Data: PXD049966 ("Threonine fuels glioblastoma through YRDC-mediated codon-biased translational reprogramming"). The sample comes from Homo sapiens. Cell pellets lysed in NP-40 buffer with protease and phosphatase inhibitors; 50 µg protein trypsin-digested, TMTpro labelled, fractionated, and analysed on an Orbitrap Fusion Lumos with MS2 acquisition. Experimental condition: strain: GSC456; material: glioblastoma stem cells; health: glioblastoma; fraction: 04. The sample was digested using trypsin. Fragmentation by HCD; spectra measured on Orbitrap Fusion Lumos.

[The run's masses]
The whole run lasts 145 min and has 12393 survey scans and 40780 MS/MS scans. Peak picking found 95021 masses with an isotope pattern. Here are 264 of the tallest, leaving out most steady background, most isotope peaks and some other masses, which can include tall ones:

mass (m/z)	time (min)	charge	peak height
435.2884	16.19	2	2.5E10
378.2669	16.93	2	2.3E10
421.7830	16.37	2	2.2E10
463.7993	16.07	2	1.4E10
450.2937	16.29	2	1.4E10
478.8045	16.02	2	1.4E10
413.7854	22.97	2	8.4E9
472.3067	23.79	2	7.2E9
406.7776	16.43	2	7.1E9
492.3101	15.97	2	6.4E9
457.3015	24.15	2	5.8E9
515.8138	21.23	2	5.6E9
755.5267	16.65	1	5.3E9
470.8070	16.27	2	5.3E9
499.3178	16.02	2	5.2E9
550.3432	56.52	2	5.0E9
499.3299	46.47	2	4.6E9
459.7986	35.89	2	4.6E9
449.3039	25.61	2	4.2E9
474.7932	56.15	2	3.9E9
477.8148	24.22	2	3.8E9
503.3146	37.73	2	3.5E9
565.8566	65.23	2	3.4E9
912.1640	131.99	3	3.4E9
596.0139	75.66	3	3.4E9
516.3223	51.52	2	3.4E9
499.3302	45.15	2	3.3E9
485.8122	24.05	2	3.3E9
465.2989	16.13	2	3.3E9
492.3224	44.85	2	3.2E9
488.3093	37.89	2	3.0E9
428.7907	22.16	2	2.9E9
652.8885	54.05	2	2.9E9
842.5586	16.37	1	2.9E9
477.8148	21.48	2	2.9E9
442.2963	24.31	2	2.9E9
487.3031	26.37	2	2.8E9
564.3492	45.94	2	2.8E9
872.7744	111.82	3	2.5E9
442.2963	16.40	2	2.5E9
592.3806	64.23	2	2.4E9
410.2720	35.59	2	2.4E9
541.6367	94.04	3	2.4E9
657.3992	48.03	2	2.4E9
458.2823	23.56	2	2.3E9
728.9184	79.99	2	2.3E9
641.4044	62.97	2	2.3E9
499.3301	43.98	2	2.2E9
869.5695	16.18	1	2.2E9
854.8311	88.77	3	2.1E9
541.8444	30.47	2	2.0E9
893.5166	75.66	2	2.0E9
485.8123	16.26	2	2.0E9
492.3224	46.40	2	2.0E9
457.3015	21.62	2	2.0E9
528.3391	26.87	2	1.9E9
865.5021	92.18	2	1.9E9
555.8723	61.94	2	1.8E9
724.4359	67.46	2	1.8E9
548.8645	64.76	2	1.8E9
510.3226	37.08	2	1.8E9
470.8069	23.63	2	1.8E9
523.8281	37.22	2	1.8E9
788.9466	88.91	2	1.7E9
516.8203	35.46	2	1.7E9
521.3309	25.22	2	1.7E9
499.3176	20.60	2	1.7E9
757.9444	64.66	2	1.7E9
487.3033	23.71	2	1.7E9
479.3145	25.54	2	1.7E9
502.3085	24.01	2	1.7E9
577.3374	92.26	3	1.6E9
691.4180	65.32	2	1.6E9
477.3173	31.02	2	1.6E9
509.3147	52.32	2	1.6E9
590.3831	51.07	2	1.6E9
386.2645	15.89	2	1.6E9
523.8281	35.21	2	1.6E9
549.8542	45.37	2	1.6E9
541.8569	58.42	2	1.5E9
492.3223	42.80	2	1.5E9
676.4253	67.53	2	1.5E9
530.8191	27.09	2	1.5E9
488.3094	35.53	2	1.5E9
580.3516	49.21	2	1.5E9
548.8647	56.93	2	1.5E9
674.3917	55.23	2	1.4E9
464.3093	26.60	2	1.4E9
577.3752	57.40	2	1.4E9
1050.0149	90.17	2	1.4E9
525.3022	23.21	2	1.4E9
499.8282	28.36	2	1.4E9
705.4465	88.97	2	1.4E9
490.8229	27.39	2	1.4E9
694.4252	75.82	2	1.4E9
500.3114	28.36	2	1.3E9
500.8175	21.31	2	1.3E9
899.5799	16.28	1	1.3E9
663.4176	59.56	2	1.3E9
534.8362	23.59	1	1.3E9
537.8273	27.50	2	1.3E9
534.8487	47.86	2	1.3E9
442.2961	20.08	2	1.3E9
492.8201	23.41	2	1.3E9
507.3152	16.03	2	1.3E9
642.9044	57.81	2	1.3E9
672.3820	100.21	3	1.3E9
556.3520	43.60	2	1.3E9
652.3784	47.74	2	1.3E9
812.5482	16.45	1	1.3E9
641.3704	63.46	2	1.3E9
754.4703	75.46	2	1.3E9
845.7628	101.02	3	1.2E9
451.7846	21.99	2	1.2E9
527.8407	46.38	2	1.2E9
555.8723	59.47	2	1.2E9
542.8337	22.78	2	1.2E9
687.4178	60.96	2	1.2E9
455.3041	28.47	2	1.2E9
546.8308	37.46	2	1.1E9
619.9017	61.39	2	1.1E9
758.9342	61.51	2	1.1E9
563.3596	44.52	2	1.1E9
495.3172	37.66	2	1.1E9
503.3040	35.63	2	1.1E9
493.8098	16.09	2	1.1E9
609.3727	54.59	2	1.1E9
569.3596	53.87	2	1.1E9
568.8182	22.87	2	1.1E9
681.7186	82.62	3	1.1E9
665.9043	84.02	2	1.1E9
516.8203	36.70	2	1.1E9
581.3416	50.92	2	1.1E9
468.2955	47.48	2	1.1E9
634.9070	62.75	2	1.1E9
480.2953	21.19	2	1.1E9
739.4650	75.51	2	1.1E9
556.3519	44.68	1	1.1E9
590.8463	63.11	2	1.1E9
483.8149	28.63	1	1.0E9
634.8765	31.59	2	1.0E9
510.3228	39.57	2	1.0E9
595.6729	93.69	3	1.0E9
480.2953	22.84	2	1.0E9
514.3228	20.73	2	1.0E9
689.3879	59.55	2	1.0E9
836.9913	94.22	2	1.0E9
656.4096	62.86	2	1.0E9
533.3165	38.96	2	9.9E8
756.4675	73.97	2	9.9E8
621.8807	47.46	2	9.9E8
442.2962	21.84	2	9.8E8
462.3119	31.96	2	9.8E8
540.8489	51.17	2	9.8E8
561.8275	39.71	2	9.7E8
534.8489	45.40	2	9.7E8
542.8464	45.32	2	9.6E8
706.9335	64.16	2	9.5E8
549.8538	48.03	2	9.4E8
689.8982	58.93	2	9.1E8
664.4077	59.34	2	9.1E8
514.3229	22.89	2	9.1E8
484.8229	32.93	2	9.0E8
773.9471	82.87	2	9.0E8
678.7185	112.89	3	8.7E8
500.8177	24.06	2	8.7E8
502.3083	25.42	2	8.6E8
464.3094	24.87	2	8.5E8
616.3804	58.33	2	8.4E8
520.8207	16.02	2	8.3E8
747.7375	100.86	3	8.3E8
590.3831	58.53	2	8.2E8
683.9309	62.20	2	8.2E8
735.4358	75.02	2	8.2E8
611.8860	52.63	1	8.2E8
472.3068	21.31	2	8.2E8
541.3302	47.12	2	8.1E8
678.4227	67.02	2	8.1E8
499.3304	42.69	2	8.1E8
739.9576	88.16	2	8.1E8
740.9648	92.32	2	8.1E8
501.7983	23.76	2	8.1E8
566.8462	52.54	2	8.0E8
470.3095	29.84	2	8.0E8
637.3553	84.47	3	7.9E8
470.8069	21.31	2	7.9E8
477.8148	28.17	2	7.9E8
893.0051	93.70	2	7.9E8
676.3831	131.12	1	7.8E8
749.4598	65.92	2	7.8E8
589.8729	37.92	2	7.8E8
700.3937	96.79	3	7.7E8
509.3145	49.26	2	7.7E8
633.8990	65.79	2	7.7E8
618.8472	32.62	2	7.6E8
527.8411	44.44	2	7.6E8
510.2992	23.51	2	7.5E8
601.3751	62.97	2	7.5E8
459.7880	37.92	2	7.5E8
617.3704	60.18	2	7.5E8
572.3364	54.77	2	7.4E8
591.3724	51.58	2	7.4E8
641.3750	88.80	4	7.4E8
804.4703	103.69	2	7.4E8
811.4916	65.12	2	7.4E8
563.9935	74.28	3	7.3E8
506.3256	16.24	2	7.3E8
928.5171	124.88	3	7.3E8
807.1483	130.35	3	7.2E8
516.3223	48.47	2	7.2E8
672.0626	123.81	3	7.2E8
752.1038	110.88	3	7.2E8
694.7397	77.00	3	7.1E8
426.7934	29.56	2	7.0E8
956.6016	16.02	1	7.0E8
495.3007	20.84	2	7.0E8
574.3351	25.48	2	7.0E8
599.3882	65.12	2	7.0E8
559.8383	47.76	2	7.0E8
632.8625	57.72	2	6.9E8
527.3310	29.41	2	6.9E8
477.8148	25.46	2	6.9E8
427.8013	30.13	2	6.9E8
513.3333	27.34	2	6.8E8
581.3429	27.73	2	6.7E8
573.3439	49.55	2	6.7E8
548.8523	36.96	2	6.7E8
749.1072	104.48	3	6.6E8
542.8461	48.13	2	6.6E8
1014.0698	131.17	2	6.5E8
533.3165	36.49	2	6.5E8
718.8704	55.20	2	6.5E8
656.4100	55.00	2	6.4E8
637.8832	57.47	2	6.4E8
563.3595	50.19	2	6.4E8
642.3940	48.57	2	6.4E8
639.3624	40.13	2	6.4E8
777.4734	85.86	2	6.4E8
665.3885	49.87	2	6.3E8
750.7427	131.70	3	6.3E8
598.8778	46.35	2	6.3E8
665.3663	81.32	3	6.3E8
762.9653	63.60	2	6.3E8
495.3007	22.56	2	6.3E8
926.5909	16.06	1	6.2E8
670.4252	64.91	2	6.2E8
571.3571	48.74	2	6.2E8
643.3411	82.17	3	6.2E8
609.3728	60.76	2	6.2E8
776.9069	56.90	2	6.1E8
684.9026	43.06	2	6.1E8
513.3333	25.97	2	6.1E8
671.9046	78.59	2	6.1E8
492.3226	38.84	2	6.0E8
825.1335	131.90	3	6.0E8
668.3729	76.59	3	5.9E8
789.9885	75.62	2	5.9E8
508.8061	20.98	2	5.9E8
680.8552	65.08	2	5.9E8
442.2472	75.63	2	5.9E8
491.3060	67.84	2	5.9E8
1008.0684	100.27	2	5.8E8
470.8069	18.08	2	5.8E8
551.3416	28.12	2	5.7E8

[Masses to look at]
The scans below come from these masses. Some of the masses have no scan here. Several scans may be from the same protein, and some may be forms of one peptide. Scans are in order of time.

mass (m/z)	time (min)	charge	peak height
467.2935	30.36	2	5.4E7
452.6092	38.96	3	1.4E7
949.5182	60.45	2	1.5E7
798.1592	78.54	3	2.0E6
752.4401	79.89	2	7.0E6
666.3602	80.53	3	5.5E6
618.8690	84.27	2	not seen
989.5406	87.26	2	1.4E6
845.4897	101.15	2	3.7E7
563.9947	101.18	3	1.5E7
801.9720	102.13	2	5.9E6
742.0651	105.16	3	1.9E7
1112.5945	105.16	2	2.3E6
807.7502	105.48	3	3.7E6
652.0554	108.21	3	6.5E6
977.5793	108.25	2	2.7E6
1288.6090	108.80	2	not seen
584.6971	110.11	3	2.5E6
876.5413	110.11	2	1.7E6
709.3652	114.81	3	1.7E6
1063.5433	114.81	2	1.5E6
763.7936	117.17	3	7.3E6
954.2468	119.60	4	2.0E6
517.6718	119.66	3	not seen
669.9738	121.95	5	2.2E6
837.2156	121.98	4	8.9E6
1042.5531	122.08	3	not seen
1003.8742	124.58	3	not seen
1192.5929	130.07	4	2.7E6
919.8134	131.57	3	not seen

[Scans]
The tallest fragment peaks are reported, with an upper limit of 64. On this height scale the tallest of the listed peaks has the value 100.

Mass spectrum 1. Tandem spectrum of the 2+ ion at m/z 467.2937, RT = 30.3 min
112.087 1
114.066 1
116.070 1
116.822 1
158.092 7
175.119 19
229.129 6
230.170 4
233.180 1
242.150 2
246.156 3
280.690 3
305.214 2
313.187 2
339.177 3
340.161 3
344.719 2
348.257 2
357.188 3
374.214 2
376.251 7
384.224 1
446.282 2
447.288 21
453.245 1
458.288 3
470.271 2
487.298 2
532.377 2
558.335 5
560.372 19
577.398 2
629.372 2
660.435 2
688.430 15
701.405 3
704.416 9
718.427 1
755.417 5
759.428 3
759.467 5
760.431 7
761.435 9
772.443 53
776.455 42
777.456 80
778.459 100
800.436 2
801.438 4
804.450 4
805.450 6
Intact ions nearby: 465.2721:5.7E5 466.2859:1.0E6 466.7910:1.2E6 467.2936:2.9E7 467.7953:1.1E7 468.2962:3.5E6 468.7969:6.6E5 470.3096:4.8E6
Fragment assignments: 447.288 b2, 175.119 y1, 688.430 b5, 376.251 b1, 158.092 y1-NH3, 229.129 y2-NH3, 759.467 b6, 558.335 y6, 458.288 p-H2O(2+), 246.156 y2, 487.298 y5, 305.214 tag ion, 348.257 a1, 660.435 a5, 470.271 y5-NH3, 112.087 imm. R-NH3
Proposed peptide: [TMTpro]-AAAAVAR (confidence 80%); alternatively other (confidence 20%)

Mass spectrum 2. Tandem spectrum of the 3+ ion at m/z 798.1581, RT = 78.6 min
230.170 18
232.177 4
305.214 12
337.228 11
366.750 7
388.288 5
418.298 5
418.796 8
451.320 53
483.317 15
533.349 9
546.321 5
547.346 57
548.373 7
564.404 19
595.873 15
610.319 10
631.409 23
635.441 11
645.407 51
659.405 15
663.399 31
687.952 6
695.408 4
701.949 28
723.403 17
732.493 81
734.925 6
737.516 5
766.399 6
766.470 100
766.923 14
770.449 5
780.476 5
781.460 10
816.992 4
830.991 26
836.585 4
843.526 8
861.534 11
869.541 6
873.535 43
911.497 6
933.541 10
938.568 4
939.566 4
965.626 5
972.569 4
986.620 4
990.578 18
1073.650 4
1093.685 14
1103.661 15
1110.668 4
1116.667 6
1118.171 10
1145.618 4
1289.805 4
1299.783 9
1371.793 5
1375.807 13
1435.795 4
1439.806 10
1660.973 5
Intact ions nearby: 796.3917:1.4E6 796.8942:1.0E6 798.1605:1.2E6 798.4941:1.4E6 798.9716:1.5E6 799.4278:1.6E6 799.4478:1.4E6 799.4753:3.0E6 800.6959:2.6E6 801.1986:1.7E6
Fragment assignments: 766.470 b8(2+), 732.493 y4, 547.346 b4(2+), 451.320 y1, 645.407 b6(2+), 701.949 b7(2+), 830.991 b9(2+), 564.404 y2, 990.578 y6, 483.317 b3(2+), 1103.661 y7, 595.873 b5(2+), 1093.685 b4, 305.214 tag ion, 635.441 y3, 861.534 y5, 1299.783 y9, 418.796 b2(2+), 843.526 y5-H2O, 366.750 y4(2+), 965.626 b3, 737.516 b1, 1660.973 b9, 836.585 b2, 1289.805 b6, 972.569 y6-H2O
Proposed peptide: [TMTpro]-K[TMTpro]VEQPVIEEPALK[TMTpro] (confidence 99%)

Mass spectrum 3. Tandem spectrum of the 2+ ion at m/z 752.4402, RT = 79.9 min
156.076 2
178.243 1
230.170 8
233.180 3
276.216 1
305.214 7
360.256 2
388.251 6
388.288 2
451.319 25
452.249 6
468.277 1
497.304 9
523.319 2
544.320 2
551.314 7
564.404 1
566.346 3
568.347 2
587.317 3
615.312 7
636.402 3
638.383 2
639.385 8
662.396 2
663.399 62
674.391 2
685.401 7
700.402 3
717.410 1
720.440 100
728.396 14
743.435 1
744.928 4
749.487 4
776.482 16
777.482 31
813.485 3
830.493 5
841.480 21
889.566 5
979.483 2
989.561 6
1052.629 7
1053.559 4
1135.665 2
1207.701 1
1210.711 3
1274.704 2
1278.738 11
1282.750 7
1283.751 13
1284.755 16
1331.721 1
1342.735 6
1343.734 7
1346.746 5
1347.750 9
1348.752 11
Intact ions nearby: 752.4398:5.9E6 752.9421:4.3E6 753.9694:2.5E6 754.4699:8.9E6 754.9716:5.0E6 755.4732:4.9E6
Fragment assignments: 720.440 p-CH4SO(2+), 663.399 y3, 777.482 b4-CH4SO, 451.319 y1, 841.480 b4, 776.482 y4, 728.396 b3, 551.314 b2-CH4SO, 305.214 tag ion, 615.312 b2, 1052.629 y6, 989.561 b6-CH4SO, 452.249 b1, 889.566 y5, 1053.559 b6, 813.485 a4, 587.317 a2, 700.402 a3, 566.346 y2, 743.435 p-H2O(2+)
Proposed peptide: [TMTpro]-M[Oxidation]YLLPDK[TMTpro] (confidence 99%)

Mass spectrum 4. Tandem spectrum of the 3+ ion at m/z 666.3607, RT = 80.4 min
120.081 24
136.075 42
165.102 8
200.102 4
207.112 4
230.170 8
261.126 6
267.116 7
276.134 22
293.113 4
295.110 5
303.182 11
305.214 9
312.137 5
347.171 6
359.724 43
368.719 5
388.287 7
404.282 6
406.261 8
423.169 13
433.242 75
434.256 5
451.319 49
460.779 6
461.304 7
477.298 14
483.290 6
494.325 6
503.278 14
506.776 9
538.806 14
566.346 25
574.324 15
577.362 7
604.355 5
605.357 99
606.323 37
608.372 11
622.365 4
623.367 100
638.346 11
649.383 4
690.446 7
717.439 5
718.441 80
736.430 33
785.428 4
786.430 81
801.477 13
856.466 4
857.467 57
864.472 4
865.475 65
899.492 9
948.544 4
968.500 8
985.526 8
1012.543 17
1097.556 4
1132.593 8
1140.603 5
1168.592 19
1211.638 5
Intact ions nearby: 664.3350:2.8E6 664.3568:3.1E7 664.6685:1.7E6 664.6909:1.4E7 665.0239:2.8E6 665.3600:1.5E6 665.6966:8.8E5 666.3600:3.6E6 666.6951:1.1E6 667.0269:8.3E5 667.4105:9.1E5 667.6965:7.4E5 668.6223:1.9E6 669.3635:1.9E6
Fragment assignments: 623.367 y3, 605.357 b3, 786.430 y4, 718.441 b4, 865.475 b5, 857.467 y5, 451.319 y1, 136.075 imm. Y, 566.346 y2, 120.081 imm. F, 276.134 int. FQ, 1012.543 b6, 477.298 b2, 423.169 int. M[Oxidation]FQ, 801.477 b5-CH4SO, 303.182 y3-H2O(2+), 305.214 tag ion, 406.261 b1, 968.500 y6-NH3, 1132.593 y7, 985.526 y6, 267.116 int. M[Oxidation]F-CO, 577.362 a3, 690.446 a4, 261.126 int. IM[Oxidation], 347.171 int. FQA, 295.110 int. M[Oxidation]F, 1140.603 b7, 1211.638 b8, 948.544 b6-CH4SO, 200.102 int. AQ
Proposed peptide: [TMTpro]-TAQIM[Oxidation]FQAYGDK[TMTpro] (confidence 99%)

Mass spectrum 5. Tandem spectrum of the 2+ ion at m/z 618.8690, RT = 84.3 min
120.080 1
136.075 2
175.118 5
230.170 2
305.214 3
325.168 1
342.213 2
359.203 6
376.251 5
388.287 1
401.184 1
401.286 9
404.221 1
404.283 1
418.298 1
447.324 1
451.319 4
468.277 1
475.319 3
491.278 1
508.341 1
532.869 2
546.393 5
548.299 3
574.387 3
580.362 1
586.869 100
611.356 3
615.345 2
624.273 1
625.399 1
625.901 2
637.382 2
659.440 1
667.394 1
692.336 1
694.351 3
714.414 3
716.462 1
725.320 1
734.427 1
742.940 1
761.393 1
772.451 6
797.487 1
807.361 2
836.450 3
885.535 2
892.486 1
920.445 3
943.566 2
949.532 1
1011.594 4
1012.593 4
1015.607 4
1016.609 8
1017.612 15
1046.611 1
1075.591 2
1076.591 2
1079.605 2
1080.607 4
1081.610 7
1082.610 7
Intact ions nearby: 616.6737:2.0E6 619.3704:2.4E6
Fragment assignments: 586.869 p-CH4SO(2+), 401.286 y3, 772.451 b5-CH4SO, 376.251 b1, 175.118 y1, 546.393 a3, 475.319 b2, 836.450 b5, 574.387 b3, 305.214 tag ion, 885.535 b6-CH4SO, 447.324 a2, 949.532 b6, 797.487 y7-CH4SO
Proposed peptide: [TMTpro]-AVVM[Oxidation]DLLR (confidence 90%)

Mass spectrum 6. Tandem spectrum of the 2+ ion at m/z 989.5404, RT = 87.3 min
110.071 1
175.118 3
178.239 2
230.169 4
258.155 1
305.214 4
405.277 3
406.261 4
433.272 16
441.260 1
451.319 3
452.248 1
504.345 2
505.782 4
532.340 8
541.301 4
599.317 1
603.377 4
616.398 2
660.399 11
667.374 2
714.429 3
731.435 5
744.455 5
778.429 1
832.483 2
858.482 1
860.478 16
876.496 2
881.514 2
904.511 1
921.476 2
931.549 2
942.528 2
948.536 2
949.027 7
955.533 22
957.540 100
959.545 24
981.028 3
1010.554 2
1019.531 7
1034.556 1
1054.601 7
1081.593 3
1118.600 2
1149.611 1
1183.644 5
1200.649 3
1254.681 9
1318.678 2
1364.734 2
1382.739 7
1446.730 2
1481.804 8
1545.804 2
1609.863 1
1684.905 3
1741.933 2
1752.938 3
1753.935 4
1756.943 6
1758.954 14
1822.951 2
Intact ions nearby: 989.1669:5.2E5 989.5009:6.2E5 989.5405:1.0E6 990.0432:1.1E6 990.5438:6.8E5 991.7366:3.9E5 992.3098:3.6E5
Fragment assignments: 957.540 p-CH4SO(2+), 959.545 b6, 955.533 y9-CH4SO, 860.478 b5, 433.272 b1, 660.399 b3, 1254.681 y12-CH4SO, 1481.804 y14-CH4SO, 532.340 b2, 1054.601 y10-CH4SO, 1382.739 y13-CH4SO, 1019.531 y9, 731.435 b4, 1183.644 y11-CH4SO, 305.214 tag ion, 1200.649 b9, 175.118 y1, 405.277 a1, 981.028 p-NH3(2+), 714.429 y6-CH4SO, 931.549 a6, 1118.600 y10, 504.345 a2, 1446.730 y13, 1318.678 y12, 832.483 a5, 1545.804 y14, 942.528 b6-NH3, 858.482 y8-CH4SO, 599.317 int. PGSPIF, 452.248 int. PGSPI, 258.155 y2-CH4SO, 778.429 y6
Proposed peptide: [TMTpro]-QVQAEVPGSPIFVM[Oxidation]R (confidence 99%)

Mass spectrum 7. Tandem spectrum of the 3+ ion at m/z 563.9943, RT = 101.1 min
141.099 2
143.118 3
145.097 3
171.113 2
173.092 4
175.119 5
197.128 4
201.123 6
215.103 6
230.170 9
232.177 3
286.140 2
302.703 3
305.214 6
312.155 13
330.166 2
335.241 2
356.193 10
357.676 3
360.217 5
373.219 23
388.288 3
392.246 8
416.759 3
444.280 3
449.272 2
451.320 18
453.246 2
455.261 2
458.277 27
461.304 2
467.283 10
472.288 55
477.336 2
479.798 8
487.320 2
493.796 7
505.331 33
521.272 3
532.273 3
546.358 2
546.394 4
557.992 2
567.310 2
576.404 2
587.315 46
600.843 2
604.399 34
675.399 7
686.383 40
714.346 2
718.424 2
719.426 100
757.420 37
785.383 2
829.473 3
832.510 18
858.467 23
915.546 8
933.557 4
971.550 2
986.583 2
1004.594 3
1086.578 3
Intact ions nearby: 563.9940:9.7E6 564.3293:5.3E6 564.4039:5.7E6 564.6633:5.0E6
Fragment assignments: 719.426 b4, 472.288 y4, 587.315 y5, 686.383 y6, 757.420 y7, 604.399 b3, 505.331 b2, 858.467 y8, 373.219 y3, 832.510 b5, 312.155 int. DVP, 356.193 y3-NH3, 915.546 b6-H2O, 392.246 b1, 305.214 tag ion, 215.103 int. VD, 175.119 y1, 933.557 b6, 197.128 int. VP, 173.092 int. TA, 1004.594 b7, 145.097 int. TA-CO, 143.118 int. AV-CO, 1086.578 y10, 487.320 b2-H2O, 477.336 a2, 986.583 b7-H2O, 286.140 int. AVD, 576.404 a3, 330.166 int. DLT, 171.113 int. AV, 971.550 y9, 557.992 p-H2O(3+), 455.261 y4-NH3
Proposed peptide: [TMTpro]-SLVDLTAVDVPTR (confidence 99%)

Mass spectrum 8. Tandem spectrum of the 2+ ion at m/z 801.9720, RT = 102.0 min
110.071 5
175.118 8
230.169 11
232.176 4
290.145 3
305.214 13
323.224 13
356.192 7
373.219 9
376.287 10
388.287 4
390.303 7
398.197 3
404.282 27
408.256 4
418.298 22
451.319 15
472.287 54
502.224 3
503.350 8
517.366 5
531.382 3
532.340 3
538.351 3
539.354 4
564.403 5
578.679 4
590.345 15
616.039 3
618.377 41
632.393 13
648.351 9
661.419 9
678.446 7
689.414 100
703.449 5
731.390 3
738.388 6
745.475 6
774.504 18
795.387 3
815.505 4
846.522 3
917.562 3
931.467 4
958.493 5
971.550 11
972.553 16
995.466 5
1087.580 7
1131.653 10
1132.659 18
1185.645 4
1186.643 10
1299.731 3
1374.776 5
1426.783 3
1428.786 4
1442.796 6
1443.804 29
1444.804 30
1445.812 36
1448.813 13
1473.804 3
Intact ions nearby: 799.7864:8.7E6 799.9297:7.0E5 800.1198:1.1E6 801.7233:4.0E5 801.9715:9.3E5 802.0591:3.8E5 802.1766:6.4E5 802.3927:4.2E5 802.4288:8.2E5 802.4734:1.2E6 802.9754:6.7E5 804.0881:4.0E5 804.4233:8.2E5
Relative to scan 7, the neutral mass is about 87.03 Da lighter. Shared peaks include that scan's y1, y3, y4 and y9. Shifted by that mass: scan 7's b2 to 418.298 (b1 here), b3 to 517.366 (b2 here), b4 to 632.393 (b3 here), b5 to 745.475 (b4 here), b6 to 846.522 (b5 here).
Fragment assignments: 472.287 y4, 418.298 b1, 632.393 b3, 305.214 tag ion, 971.550 y9, 1131.653 b8, 373.219 y3, 175.118 y1, 390.303 a1, 356.192 y3-NH3, 745.475 b4, 517.366 b2, 1185.645 y11, 917.562 b6, 846.522 b5
Proposed peptide: [TMTpro]-LVDLTAVDVPTR (confidence 99%)

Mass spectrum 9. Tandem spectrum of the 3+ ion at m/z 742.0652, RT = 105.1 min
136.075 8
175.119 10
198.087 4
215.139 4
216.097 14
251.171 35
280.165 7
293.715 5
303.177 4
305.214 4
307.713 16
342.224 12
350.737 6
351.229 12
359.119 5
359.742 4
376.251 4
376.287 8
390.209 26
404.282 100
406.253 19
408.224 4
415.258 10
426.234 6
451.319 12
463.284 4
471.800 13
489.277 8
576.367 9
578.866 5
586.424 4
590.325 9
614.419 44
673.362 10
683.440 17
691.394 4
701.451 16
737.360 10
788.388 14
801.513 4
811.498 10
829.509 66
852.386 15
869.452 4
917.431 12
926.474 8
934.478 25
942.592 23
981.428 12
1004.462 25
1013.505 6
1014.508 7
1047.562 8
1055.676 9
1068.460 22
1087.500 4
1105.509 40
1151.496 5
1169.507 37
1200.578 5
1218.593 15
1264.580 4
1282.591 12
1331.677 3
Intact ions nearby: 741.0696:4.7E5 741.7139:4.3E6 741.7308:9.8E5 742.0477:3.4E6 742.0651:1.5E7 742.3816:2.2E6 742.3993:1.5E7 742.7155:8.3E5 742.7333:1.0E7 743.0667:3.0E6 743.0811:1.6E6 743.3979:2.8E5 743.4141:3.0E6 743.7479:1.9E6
Fragment assignments: 404.282 b1, 829.509 b5, 614.419 b3, 1105.509 y10-CH4SO, 1169.507 y10, 390.209 y3, 1004.462 y9-CH4SO, 942.592 b6, 1068.460 y9, 683.440 b4-H2O, 701.451 b4, 1218.593 y11-CH4SO, 852.386 y7, 788.388 y7-CH4SO, 216.097 int. SQ, 1282.591 y11, 981.428 y8, 917.431 y8-CH4SO, 737.360 y6, 811.498 b5-H2O, 175.119 y1, 673.362 y6-CH4SO, 1055.676 b7, 590.325 y5, 489.277 y4, 376.287 a1, 426.234 int. PLSQ, 1151.496 y10-H2O, 1264.580 y11-H2O, 198.087 int. SQ-H2O, 215.139 int. LT, 305.214 tag ion, 801.513 a5, 586.424 a3, 303.177 y2, 1331.677 y12-CH4SO
Proposed peptide: [TMTpro]-VPLSQLLTSEDM[Oxidation]TVSQR (confidence 99%)

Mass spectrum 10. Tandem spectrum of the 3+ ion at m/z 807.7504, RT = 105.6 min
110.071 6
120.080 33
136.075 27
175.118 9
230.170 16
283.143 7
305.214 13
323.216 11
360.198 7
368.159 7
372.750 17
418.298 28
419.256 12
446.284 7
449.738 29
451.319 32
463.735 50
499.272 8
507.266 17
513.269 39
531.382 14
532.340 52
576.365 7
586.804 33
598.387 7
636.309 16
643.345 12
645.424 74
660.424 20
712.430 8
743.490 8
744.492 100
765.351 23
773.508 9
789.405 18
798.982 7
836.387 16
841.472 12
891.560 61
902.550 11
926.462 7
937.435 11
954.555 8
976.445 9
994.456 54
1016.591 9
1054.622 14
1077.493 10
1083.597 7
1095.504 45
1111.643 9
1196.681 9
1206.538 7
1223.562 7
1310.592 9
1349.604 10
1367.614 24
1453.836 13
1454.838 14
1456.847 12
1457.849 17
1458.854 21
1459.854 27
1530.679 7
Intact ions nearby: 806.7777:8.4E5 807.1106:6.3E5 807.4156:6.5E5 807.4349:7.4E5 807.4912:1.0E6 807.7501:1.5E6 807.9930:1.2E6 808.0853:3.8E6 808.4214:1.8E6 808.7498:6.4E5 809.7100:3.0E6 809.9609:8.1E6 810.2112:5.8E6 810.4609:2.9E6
Fragment assignments: 744.492 b4, 645.424 b3, 891.560 b5, 994.456 y9, 532.340 b2, 1095.504 y10, 120.080 imm. F, 136.075 imm. Y, 1367.614 y13, 765.351 y6, 507.266 y4, 836.387 y7, 636.309 y5, 1054.622 b6, 305.214 tag ion, 419.256 b1, 937.435 y8, 1349.604 y13-H2O, 1077.493 y10-H2O, 1111.643 b7, 175.118 y1, 976.445 y9-H2O, 1310.592 y12, 360.198 y3, 1530.679 y14, 1223.562 y11, 1206.538 y11-NH3, 368.159 int. FYG
Proposed peptide: [TMTpro]-NIIVFYGSQTGTAEEFANR (confidence 99%)

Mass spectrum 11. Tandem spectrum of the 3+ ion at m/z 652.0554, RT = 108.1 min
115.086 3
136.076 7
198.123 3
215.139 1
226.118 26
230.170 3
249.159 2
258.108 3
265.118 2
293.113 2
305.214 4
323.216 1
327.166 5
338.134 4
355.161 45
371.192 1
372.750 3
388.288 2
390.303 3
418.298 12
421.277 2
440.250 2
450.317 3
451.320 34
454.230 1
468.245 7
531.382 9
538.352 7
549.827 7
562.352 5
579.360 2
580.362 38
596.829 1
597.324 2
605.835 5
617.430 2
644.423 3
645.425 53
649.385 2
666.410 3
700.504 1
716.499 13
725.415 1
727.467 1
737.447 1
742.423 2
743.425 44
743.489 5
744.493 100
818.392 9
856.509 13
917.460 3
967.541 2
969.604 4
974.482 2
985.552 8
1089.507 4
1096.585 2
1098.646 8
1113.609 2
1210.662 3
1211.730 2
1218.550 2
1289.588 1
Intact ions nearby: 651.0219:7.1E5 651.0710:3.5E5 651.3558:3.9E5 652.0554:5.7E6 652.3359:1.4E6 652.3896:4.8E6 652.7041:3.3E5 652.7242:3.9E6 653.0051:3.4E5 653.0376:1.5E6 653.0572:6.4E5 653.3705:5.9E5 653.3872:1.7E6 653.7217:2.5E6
Fragment assignments: 744.493 b4, 645.425 b3, 355.161 int. PQE, 743.425 y3, 580.362 y2, 451.320 y1, 226.118 int. PQ, 716.499 a4, 856.509 y4, 418.298 b1, 531.382 b2, 985.552 y5, 1098.646 b7, 136.076 imm. Y, 468.245 int. PQEL, 562.352 y2-H2O, 605.835 y7(2+), 305.214 tag ion, 969.604 b6, 390.303 a1, 258.108 int. QE, 198.123 int. PQ-CO, 1210.662 y7, 617.430 a3, 967.541 y5-H2O, 597.324 y7-NH3(2+), 293.113 int. YE, 1113.609 y6, 265.118 int. YE-CO, 1211.730 b8, 1096.585 y6-NH3, 454.230 int. VPQE, 725.415 y3-H2O, 727.467 b4-NH3, 371.192 int. QEL, 596.829 y7-H2O(2+)
Proposed peptide: [TMTpro]-ILNVPQELYEK[TMTpro] (confidence 99%)

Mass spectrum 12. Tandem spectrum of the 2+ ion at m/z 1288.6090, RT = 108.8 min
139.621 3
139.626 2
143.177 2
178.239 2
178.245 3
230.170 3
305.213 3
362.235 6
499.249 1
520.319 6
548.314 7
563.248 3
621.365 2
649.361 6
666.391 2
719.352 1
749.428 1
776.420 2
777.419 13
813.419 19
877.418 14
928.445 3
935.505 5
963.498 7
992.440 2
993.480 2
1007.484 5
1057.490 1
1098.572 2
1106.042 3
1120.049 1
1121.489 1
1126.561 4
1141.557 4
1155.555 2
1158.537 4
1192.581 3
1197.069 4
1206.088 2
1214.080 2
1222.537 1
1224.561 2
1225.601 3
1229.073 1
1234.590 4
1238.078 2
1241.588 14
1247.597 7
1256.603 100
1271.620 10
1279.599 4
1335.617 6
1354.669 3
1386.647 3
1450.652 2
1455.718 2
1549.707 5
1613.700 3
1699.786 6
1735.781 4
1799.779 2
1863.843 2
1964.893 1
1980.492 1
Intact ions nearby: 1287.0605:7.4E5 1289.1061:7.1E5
Fragment assignments: 1256.603 p-CH4SO(2+), 813.419 y8-CH4SO, 1241.588 b7, 877.418 y8, 777.419 b4, 1271.620 y12-CH4SO, 963.498 b5, 548.314 b2, 1699.786 b11, 362.235 b1, 1335.617 y12, 649.361 b3, 520.319 a2, 935.505 a5, 1549.707 y14-CH4SO, 1007.484 b14(2+), 1126.561 b6, 1279.599 p-H2O(2+), 1735.781 y15-CH4SO, 1158.537 y11-CH4SO, 563.248 y5, 1386.647 y13-CH4SO, 1354.669 b8, 928.445 y9-CH4SO, 305.213 tag ion, 1613.700 y14, 1098.572 a6, 1455.718 b9, 1799.779 y15, 992.440 y9, 1155.555 b17(2+), 1450.652 y13, 1863.843 y16-CH4SO, 1224.561 b7-NH3, 621.365 a3, 1057.490 y10-CH4SO, 499.249 y5-CH4SO, 1229.073 b18(2+), 1222.537 y11, 749.428 a4, 719.352 y6, 1121.489 y10, 1964.893 y17-CH4SO
Proposed peptide: [TMTpro]-GWTQWYDLTEDGTRPQAM[Oxidation]T (confidence 99%)

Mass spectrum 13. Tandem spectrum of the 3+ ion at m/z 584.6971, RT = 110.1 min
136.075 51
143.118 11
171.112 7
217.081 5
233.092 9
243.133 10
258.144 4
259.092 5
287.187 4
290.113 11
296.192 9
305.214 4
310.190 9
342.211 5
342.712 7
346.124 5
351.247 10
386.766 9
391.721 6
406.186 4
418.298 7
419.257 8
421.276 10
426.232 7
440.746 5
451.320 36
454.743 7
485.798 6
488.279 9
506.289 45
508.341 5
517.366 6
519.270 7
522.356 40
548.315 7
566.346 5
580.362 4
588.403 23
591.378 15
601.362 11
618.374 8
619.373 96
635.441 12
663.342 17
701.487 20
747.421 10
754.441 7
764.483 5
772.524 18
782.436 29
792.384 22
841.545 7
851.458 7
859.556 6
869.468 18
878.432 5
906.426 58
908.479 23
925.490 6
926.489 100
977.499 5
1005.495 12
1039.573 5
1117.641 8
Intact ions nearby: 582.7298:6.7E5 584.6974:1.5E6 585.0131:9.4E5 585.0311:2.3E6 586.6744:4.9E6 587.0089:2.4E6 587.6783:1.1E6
Fragment assignments: 522.356 y2, 451.320 y1, 588.403 b3, 701.487 b4, 772.524 b5, 635.441 y3, 1117.641 b8, 418.298 b1, 841.545 b6-H2O, 517.366 b2, 859.556 b6, 764.483 y4, 346.124 int. SEE, 305.214 tag ion
Proposed peptide: [TMTpro]-LVALASEELAK[TMTpro] (confidence 99%)

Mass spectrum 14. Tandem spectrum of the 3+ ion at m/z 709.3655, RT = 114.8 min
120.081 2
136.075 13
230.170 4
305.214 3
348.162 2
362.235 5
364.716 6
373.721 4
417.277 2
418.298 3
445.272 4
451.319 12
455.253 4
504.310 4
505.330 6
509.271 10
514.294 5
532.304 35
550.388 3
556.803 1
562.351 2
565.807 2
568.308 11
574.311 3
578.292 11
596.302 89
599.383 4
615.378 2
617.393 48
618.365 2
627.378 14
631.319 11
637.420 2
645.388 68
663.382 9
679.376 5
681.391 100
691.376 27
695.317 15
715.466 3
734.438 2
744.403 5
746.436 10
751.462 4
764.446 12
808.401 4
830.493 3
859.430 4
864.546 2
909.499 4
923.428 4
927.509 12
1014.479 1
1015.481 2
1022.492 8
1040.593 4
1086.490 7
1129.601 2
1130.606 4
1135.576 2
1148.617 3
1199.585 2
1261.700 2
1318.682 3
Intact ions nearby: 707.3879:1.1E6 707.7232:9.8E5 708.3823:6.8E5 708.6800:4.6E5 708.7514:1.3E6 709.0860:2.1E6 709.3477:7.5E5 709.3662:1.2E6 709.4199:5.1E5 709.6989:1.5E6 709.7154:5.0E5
Fragment assignments: 645.388 b4-H2O, 695.317 y5, 136.075 imm. Y, 764.446 b5, 927.509 b6, 631.319 y5-CH4SO, 746.436 b5-H2O, 1022.492 y8-CH4SO, 1086.490 y8, 505.330 b2, 744.403 y6-CH4SO, 808.401 y6, 859.430 y7-CH4SO, 923.428 y7, 1040.593 b7, 909.499 b6-H2O, 305.214 tag ion, 1318.682 b9, 120.081 imm. F, 562.351 b3, 348.162 y5(2+), 1135.576 y9-CH4SO, 1199.585 y9
Proposed peptide: [TMTpro]-SLGTTYIYDIPEM[Oxidation]FR (confidence 98%)

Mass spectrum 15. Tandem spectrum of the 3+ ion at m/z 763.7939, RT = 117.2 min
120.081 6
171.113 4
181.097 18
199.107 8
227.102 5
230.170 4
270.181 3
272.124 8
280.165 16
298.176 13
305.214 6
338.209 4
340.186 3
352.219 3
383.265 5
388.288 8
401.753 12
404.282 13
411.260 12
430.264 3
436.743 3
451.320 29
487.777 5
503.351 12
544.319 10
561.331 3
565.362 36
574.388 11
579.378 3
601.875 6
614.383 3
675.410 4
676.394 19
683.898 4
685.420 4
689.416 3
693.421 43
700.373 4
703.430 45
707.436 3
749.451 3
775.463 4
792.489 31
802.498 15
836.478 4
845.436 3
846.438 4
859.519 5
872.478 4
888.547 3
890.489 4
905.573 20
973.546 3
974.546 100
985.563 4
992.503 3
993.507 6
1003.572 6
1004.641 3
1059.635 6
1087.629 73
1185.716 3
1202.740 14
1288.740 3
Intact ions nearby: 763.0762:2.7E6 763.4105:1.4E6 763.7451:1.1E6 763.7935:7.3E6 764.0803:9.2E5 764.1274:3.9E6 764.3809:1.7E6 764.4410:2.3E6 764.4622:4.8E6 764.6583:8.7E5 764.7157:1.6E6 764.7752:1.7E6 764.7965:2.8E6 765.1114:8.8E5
Fragment assignments: 974.546 b7, 1087.629 b8, 703.430 b4, 693.421 y3, 565.362 y2, 792.489 y4, 451.320 y1, 905.573 y5, 676.394 y3-NH3, 181.097 int. PT-H2O, 280.165 int. PTV-H2O, 802.498 b5, 1202.740 y8, 404.282 b1, 298.176 int. PTV, 503.351 b2, 411.260 int. IPTV, 574.388 b3, 199.107 int. PT, 272.124 int. VGD, 305.214 tag ion, 1059.635 a8, 601.875 y8(2+), 859.519 b6, 675.410 y3-H2O, 685.420 b4-H2O, 171.113 int. VA, 775.463 y4-NH3, 1185.716 y8-NH3, 1004.641 y6, 888.547 y5-NH3
Proposed peptide: [TMTpro]-VVAEVGDIPTVLVQNK[TMTpro] (confidence 99%)
Looks chimeric with: [TMTpro]-VDVANSLPELLEQQK[TMTpro] (3+, m/z 764.44): 579.378 y2, 689.416 b4, 707.436 y3, 836.478 y4, 890.489 b6, 1003.572 b7, 1288.740 y8

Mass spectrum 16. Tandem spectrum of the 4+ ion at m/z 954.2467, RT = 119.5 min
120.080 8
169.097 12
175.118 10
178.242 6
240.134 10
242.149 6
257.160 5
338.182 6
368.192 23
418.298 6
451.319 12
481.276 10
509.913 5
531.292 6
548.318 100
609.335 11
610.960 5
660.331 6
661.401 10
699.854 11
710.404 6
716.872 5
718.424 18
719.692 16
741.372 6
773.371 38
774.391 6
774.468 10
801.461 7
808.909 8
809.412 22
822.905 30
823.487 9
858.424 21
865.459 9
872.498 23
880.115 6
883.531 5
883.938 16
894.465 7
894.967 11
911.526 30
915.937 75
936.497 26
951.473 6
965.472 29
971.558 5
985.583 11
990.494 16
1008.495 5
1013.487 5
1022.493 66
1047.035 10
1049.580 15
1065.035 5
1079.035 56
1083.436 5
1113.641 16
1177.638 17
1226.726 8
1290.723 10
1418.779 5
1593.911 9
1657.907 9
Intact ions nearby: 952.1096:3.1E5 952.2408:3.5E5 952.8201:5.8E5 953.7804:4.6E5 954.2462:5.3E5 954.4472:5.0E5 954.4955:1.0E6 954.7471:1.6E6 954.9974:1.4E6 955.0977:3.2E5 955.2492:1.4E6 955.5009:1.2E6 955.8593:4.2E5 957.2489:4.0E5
Fragment assignments: 548.318 y4, 915.937 b13(2+), 1022.493 b15(2+), 1079.035 b16(2+), 773.371 b10(2+), 911.526 b5, 822.905 b11(2+), 965.472 b14(2+), 936.497 y8, 368.192 int. PAAQ, 872.498 y8-CH4SO, 858.424 b12(2+), 718.424 y6, 1177.638 y10, 1113.641 y10-CH4SO, 1049.580 y9, 169.097 int. PA, 699.854 b9(2+), 609.335 int. PAAQLQ, 985.583 y9-CH4SO, 240.134 int. PAA, 774.468 b4, 481.276 int. PAAQL, 175.118 y1, 1290.723 y11, 661.401 y5, 1593.911 y15-CH4SO, 865.459 y7, 1657.907 y15, 1226.726 y11-CH4SO, 801.461 y7-CH4SO, 531.292 y4-NH3, 418.298 b1, 242.149 int. QL, 338.182 y2, 883.531 a5, 1418.779 y12, 1013.487 b15-H2O(2+)
Proposed peptide: [TMTpro]-LQVEHPC[Carbamidomethyl]TEM[Oxidation]VADVNLPAAQLQIAM[Oxidation]GIPLYR (confidence 99%)

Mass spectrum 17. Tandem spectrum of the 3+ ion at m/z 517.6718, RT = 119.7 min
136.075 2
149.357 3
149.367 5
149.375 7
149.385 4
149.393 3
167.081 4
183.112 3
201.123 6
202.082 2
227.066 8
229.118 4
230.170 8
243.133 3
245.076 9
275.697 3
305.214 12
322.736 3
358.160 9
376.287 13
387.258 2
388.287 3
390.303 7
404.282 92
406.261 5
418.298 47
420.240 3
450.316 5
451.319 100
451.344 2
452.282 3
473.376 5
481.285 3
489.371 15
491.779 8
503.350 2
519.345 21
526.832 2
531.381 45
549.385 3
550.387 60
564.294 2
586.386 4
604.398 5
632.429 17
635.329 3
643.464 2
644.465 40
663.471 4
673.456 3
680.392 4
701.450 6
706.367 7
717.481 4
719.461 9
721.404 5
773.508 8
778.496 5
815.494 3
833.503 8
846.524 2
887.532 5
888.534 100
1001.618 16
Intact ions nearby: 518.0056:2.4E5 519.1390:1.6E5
Fragment assignments: 888.534 b5, 451.319 y1, 550.387 y2, 418.298 b1, 531.381 b2, 644.465 b3, 1001.618 b6, 305.214 tag ion, 358.160 int. LED, 245.076 int. ED, 773.508 b4, 227.066 int. ED-H2O, 390.303 a1, 201.123 int. DL-CO, 778.496 y4, 663.471 y3, 229.118 int. DL, 275.697 y2(2+), 243.133 int. LE
Proposed peptide: [TMTpro]-LLLEDLVK[TMTpro] (confidence 99%)

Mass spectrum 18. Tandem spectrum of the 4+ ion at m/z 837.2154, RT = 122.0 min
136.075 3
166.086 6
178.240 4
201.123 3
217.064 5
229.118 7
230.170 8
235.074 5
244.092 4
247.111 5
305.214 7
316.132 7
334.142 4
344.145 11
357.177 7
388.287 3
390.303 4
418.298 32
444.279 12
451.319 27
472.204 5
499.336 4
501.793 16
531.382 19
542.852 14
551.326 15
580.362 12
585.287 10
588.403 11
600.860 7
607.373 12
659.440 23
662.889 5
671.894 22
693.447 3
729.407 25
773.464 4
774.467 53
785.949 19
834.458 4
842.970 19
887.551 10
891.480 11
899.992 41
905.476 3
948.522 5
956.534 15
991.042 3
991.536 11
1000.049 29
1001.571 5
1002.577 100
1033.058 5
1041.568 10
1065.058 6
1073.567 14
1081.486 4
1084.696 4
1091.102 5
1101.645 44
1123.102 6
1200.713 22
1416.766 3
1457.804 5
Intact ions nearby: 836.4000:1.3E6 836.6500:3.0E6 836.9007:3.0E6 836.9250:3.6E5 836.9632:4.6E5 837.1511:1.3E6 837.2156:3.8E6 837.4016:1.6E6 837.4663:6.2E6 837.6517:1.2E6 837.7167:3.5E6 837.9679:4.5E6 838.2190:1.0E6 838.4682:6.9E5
Fragment assignments: 1002.577 b7, 774.467 b5, 1101.645 b8, 899.992 y10(2+), 418.298 b1, 1000.049 y12(2+), 451.319 y1, 729.407 y7(2+), 659.440 b4, 671.894 y6(2+), 1200.713 b9, 785.949 y8(2+), 842.970 y9(2+), 531.382 b2, 956.534 y11(2+), 542.852 y4(2+), 1073.567 y13(2+), 607.373 y5(2+), 991.536 y12-NH3(2+), 588.403 b3, 344.145 int. DLD, 891.480 y10-NH3(2+), 887.551 b6, 1041.568 y13-CH4SO(2+), 229.118 int. DL, 305.214 tag ion, 316.132 int. VM[Oxidation]S-H2O, 357.177 int. LGAD, 1065.058 y13-NH3(2+), 1123.102 y14(2+), 1091.102 y14-CH4SO(2+), 247.111 int. VM[Oxidation], 472.204 int. NLDE, 235.074 int. M[Oxidation]S, 1457.804 y7, 662.889 y6-H2O(2+), 217.064 int. M[Oxidation]S-H2O, 244.092 int. GAD, 334.142 int. VM[Oxidation]S, 390.303 a1, 834.458 y9-NH3(2+), 499.336 y3(2+), 1084.696 y4, 201.123 int. SL, 991.042 y12-H2O(2+), 1416.766 b11-H2O
Proposed peptide: [TMTpro]-ILGADLDVVM[Oxidation]SLNNLDEESNK[TMTpro]K[TMTpro] (confidence 99%)

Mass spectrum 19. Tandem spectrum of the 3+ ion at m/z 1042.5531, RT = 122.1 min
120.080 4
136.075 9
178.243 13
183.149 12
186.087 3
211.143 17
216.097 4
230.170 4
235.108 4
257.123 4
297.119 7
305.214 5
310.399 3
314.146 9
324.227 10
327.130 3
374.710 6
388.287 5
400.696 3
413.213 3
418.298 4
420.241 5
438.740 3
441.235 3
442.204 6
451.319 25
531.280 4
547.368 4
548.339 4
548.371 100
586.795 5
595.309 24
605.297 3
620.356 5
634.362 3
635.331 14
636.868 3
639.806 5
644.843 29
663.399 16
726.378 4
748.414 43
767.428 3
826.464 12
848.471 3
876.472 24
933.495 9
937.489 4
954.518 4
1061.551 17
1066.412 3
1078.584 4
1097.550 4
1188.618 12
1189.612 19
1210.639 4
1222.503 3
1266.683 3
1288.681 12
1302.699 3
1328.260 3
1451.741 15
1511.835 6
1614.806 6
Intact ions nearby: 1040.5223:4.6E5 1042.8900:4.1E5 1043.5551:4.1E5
Fragment assignments: 548.371 y2, 748.414 b4, 451.319 y1, 876.472 b5, 1189.612 b8, 211.143 int. PI, 1061.551 b7, 663.399 y3, 1451.741 b10, 635.331 b3, 826.464 y4, 1188.618 y7, 1288.681 b9, 183.149 int. PI-CO, 324.227 int. PII, 933.495 b6, 314.146 int. QGQ, 136.075 imm. Y, 1511.835 y10, 1614.806 b11, 442.204 int. QGQQ, 305.214 tag ion, 420.241 b1, 257.123 int. QQ, 954.518 y5, 216.097 int. NT, 937.489 y5-NH3, 120.080 imm. F, 235.108 int. FS, 413.213 int. GQQV, 186.087 int. QG
Proposed peptide: [TMTpro]-DNTIQGQQVYYPIIFSQYDPK[TMTpro] (confidence 99%)

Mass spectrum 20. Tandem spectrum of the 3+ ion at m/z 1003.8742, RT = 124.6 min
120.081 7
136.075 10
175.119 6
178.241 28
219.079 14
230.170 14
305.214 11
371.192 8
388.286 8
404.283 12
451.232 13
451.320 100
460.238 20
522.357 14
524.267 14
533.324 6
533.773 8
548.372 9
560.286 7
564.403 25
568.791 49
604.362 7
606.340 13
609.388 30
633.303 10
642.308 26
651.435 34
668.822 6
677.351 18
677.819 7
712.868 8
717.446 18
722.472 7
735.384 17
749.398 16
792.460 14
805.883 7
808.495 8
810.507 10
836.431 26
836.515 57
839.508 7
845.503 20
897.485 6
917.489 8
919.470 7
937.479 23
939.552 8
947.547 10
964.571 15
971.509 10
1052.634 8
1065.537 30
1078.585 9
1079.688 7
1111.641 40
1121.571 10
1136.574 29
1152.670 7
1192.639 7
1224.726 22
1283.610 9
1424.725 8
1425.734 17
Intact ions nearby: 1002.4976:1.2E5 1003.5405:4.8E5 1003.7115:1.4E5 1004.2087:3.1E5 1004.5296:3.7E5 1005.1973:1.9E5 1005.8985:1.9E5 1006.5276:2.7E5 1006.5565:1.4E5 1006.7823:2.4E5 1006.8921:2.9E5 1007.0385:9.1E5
Fragment assignments: -
Proposed peptide: unidentified

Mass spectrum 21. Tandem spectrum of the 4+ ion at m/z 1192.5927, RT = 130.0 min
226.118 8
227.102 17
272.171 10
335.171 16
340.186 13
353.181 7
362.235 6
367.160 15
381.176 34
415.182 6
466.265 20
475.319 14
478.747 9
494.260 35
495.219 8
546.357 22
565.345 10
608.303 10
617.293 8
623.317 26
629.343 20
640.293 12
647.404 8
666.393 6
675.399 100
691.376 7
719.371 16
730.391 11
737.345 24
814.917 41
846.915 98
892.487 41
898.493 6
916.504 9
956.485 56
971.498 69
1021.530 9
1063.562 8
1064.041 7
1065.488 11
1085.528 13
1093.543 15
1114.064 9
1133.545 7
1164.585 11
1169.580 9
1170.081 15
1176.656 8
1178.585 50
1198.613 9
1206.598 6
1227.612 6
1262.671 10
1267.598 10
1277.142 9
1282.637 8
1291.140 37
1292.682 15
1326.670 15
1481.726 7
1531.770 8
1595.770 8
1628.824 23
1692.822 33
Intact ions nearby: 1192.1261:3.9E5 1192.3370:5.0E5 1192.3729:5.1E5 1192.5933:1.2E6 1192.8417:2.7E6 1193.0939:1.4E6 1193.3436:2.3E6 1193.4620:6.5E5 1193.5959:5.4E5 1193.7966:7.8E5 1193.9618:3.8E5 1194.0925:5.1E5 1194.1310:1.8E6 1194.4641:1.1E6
Fragment assignments: -
Proposed peptide: unassigned

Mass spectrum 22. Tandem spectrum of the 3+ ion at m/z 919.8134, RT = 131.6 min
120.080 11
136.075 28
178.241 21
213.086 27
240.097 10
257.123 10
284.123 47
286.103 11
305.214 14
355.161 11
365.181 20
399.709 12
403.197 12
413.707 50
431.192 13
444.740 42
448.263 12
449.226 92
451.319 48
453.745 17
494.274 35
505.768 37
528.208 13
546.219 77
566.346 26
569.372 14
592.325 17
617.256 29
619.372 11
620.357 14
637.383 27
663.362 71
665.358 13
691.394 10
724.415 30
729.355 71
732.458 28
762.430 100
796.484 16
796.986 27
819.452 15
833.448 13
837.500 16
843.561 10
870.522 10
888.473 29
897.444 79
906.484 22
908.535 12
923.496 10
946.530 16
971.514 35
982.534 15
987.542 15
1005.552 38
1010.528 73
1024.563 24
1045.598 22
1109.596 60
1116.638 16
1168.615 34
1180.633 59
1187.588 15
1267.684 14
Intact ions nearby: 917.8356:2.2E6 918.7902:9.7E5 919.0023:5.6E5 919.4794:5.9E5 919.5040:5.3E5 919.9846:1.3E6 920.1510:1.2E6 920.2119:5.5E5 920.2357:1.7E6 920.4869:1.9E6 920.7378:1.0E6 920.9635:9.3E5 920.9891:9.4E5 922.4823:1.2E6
Fragment assignments: 971.514 y8, 136.075 imm. Y, 732.458 b4, 1024.563 b6, 1187.588 y10, 305.214 tag ion, 619.372 b3
Proposed peptide: [TMTpro]-TNVLYELAQYASEPSEQELLR (confidence 90%)

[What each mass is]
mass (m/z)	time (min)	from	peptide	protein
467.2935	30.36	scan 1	[TMTpro]-AAAAVAR (uncertain)	NDUFS3 (or a close relative), if the peptide is right
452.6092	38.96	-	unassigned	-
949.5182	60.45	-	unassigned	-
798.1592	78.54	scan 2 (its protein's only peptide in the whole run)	[TMTpro]-K[TMTpro]VEQPVIEEPALK[TMTpro]	KNOP1 (rests on one peptide)
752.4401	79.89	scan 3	[TMTpro]-M[Oxidation]YLLPDK[TMTpro]	ESYT2
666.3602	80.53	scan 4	[TMTpro]-TAQIM[Oxidation]FQAYGDK[TMTpro]	ACACA
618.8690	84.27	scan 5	[TMTpro]-AVVM[Oxidation]DLLR	ACACA
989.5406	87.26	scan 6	[TMTpro]-QVQAEVPGSPIFVM[Oxidation]R	ACACA
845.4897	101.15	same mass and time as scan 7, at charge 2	[TMTpro]-SLVDLTAVDVPTR	NDUFS3
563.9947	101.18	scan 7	[TMTpro]-SLVDLTAVDVPTR	NDUFS3
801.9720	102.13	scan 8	[TMTpro]-LVDLTAVDVPTR	NDUFS3
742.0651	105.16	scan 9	[TMTpro]-VPLSQLLTSEDM[Oxidation]TVSQR	ESYT2
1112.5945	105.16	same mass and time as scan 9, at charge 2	[TMTpro]-VPLSQLLTSEDM[Oxidation]TVSQR	ESYT2
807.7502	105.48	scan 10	[TMTpro]-NIIVFYGSQTGTAEEFANR	POR
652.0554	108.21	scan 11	[TMTpro]-ILNVPQELYEK[TMTpro]	ACACA
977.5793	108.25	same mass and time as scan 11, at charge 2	[TMTpro]-ILNVPQELYEK[TMTpro]	ACACA
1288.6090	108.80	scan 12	[TMTpro]-GWTQWYDLTEDGTRPQAM[Oxidation]T	ESYT2
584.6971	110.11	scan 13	[TMTpro]-LVALASEELAK[TMTpro]	ESYT2
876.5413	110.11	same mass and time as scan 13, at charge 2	[TMTpro]-LVALASEELAK[TMTpro]	ESYT2
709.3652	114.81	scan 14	[TMTpro]-SLGTTYIYDIPEM[Oxidation]FR	ACACA
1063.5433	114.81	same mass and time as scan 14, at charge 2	[TMTpro]-SLGTTYIYDIPEM[Oxidation]FR	ACACA
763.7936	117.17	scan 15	[TMTpro]-VVAEVGDIPTVLVQNK[TMTpro]	RAB23
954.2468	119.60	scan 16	[TMTpro]-LQVEHPC[Carbamidomethyl]TEM[Oxidation]VADVNLPAAQLQIAM[Oxidation]GIPLYR	ACACA
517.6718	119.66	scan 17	[TMTpro]-LLLEDLVK[TMTpro]	ACACA
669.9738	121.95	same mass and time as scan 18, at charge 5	[TMTpro]-ILGADLDVVM[Oxidation]SLNNLDEESNK[TMTpro]K[TMTpro]	POR
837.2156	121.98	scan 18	[TMTpro]-ILGADLDVVM[Oxidation]SLNNLDEESNK[TMTpro]K[TMTpro]	POR
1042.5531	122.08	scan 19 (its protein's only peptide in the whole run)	[TMTpro]-DNTIQGQQVYYPIIFSQYDPK[TMTpro]	CHSY3 (rests on one peptide)
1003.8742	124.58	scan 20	unassigned	-
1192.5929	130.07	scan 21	unassigned	-
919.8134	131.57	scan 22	[TMTpro]-TNVLYELAQYASEPSEQELLR	POR

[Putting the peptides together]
- Scans 3, 9, 12 and 13: 4 peptides of Extended synaptotagmin-2 (ESYT2, A0FGR8). These scans cover residues 618-634, 827-833 and 892-921 of its 921 residues.
- Scans 4, 5, 6, 11, 14, 16 and 17: 7 peptides of Acetyl-CoA carboxylase 1 (ACACA, Q13085). These scans cover residues 278-288, 336-350, 442-472, 985-992, 1553-1564, 1592-1606 and 2222-2229 of its 2346 residues.
- Scans 7 and 8: 2 peptides of NADH dehydrogenase [ubiquinone] iron-sulfur protein 3, mitochondrial (NDUFS3, O75489). These scans cover residues 110-122 of its 264 residues. Scan 1 may belong here too.
- Scans 10, 18 and 22: 3 peptides of NADPH--cytochrome P450 reductase (POR, P16435). These scans cover residues 79-97, 337-358 and 383-403 of its 677 residues.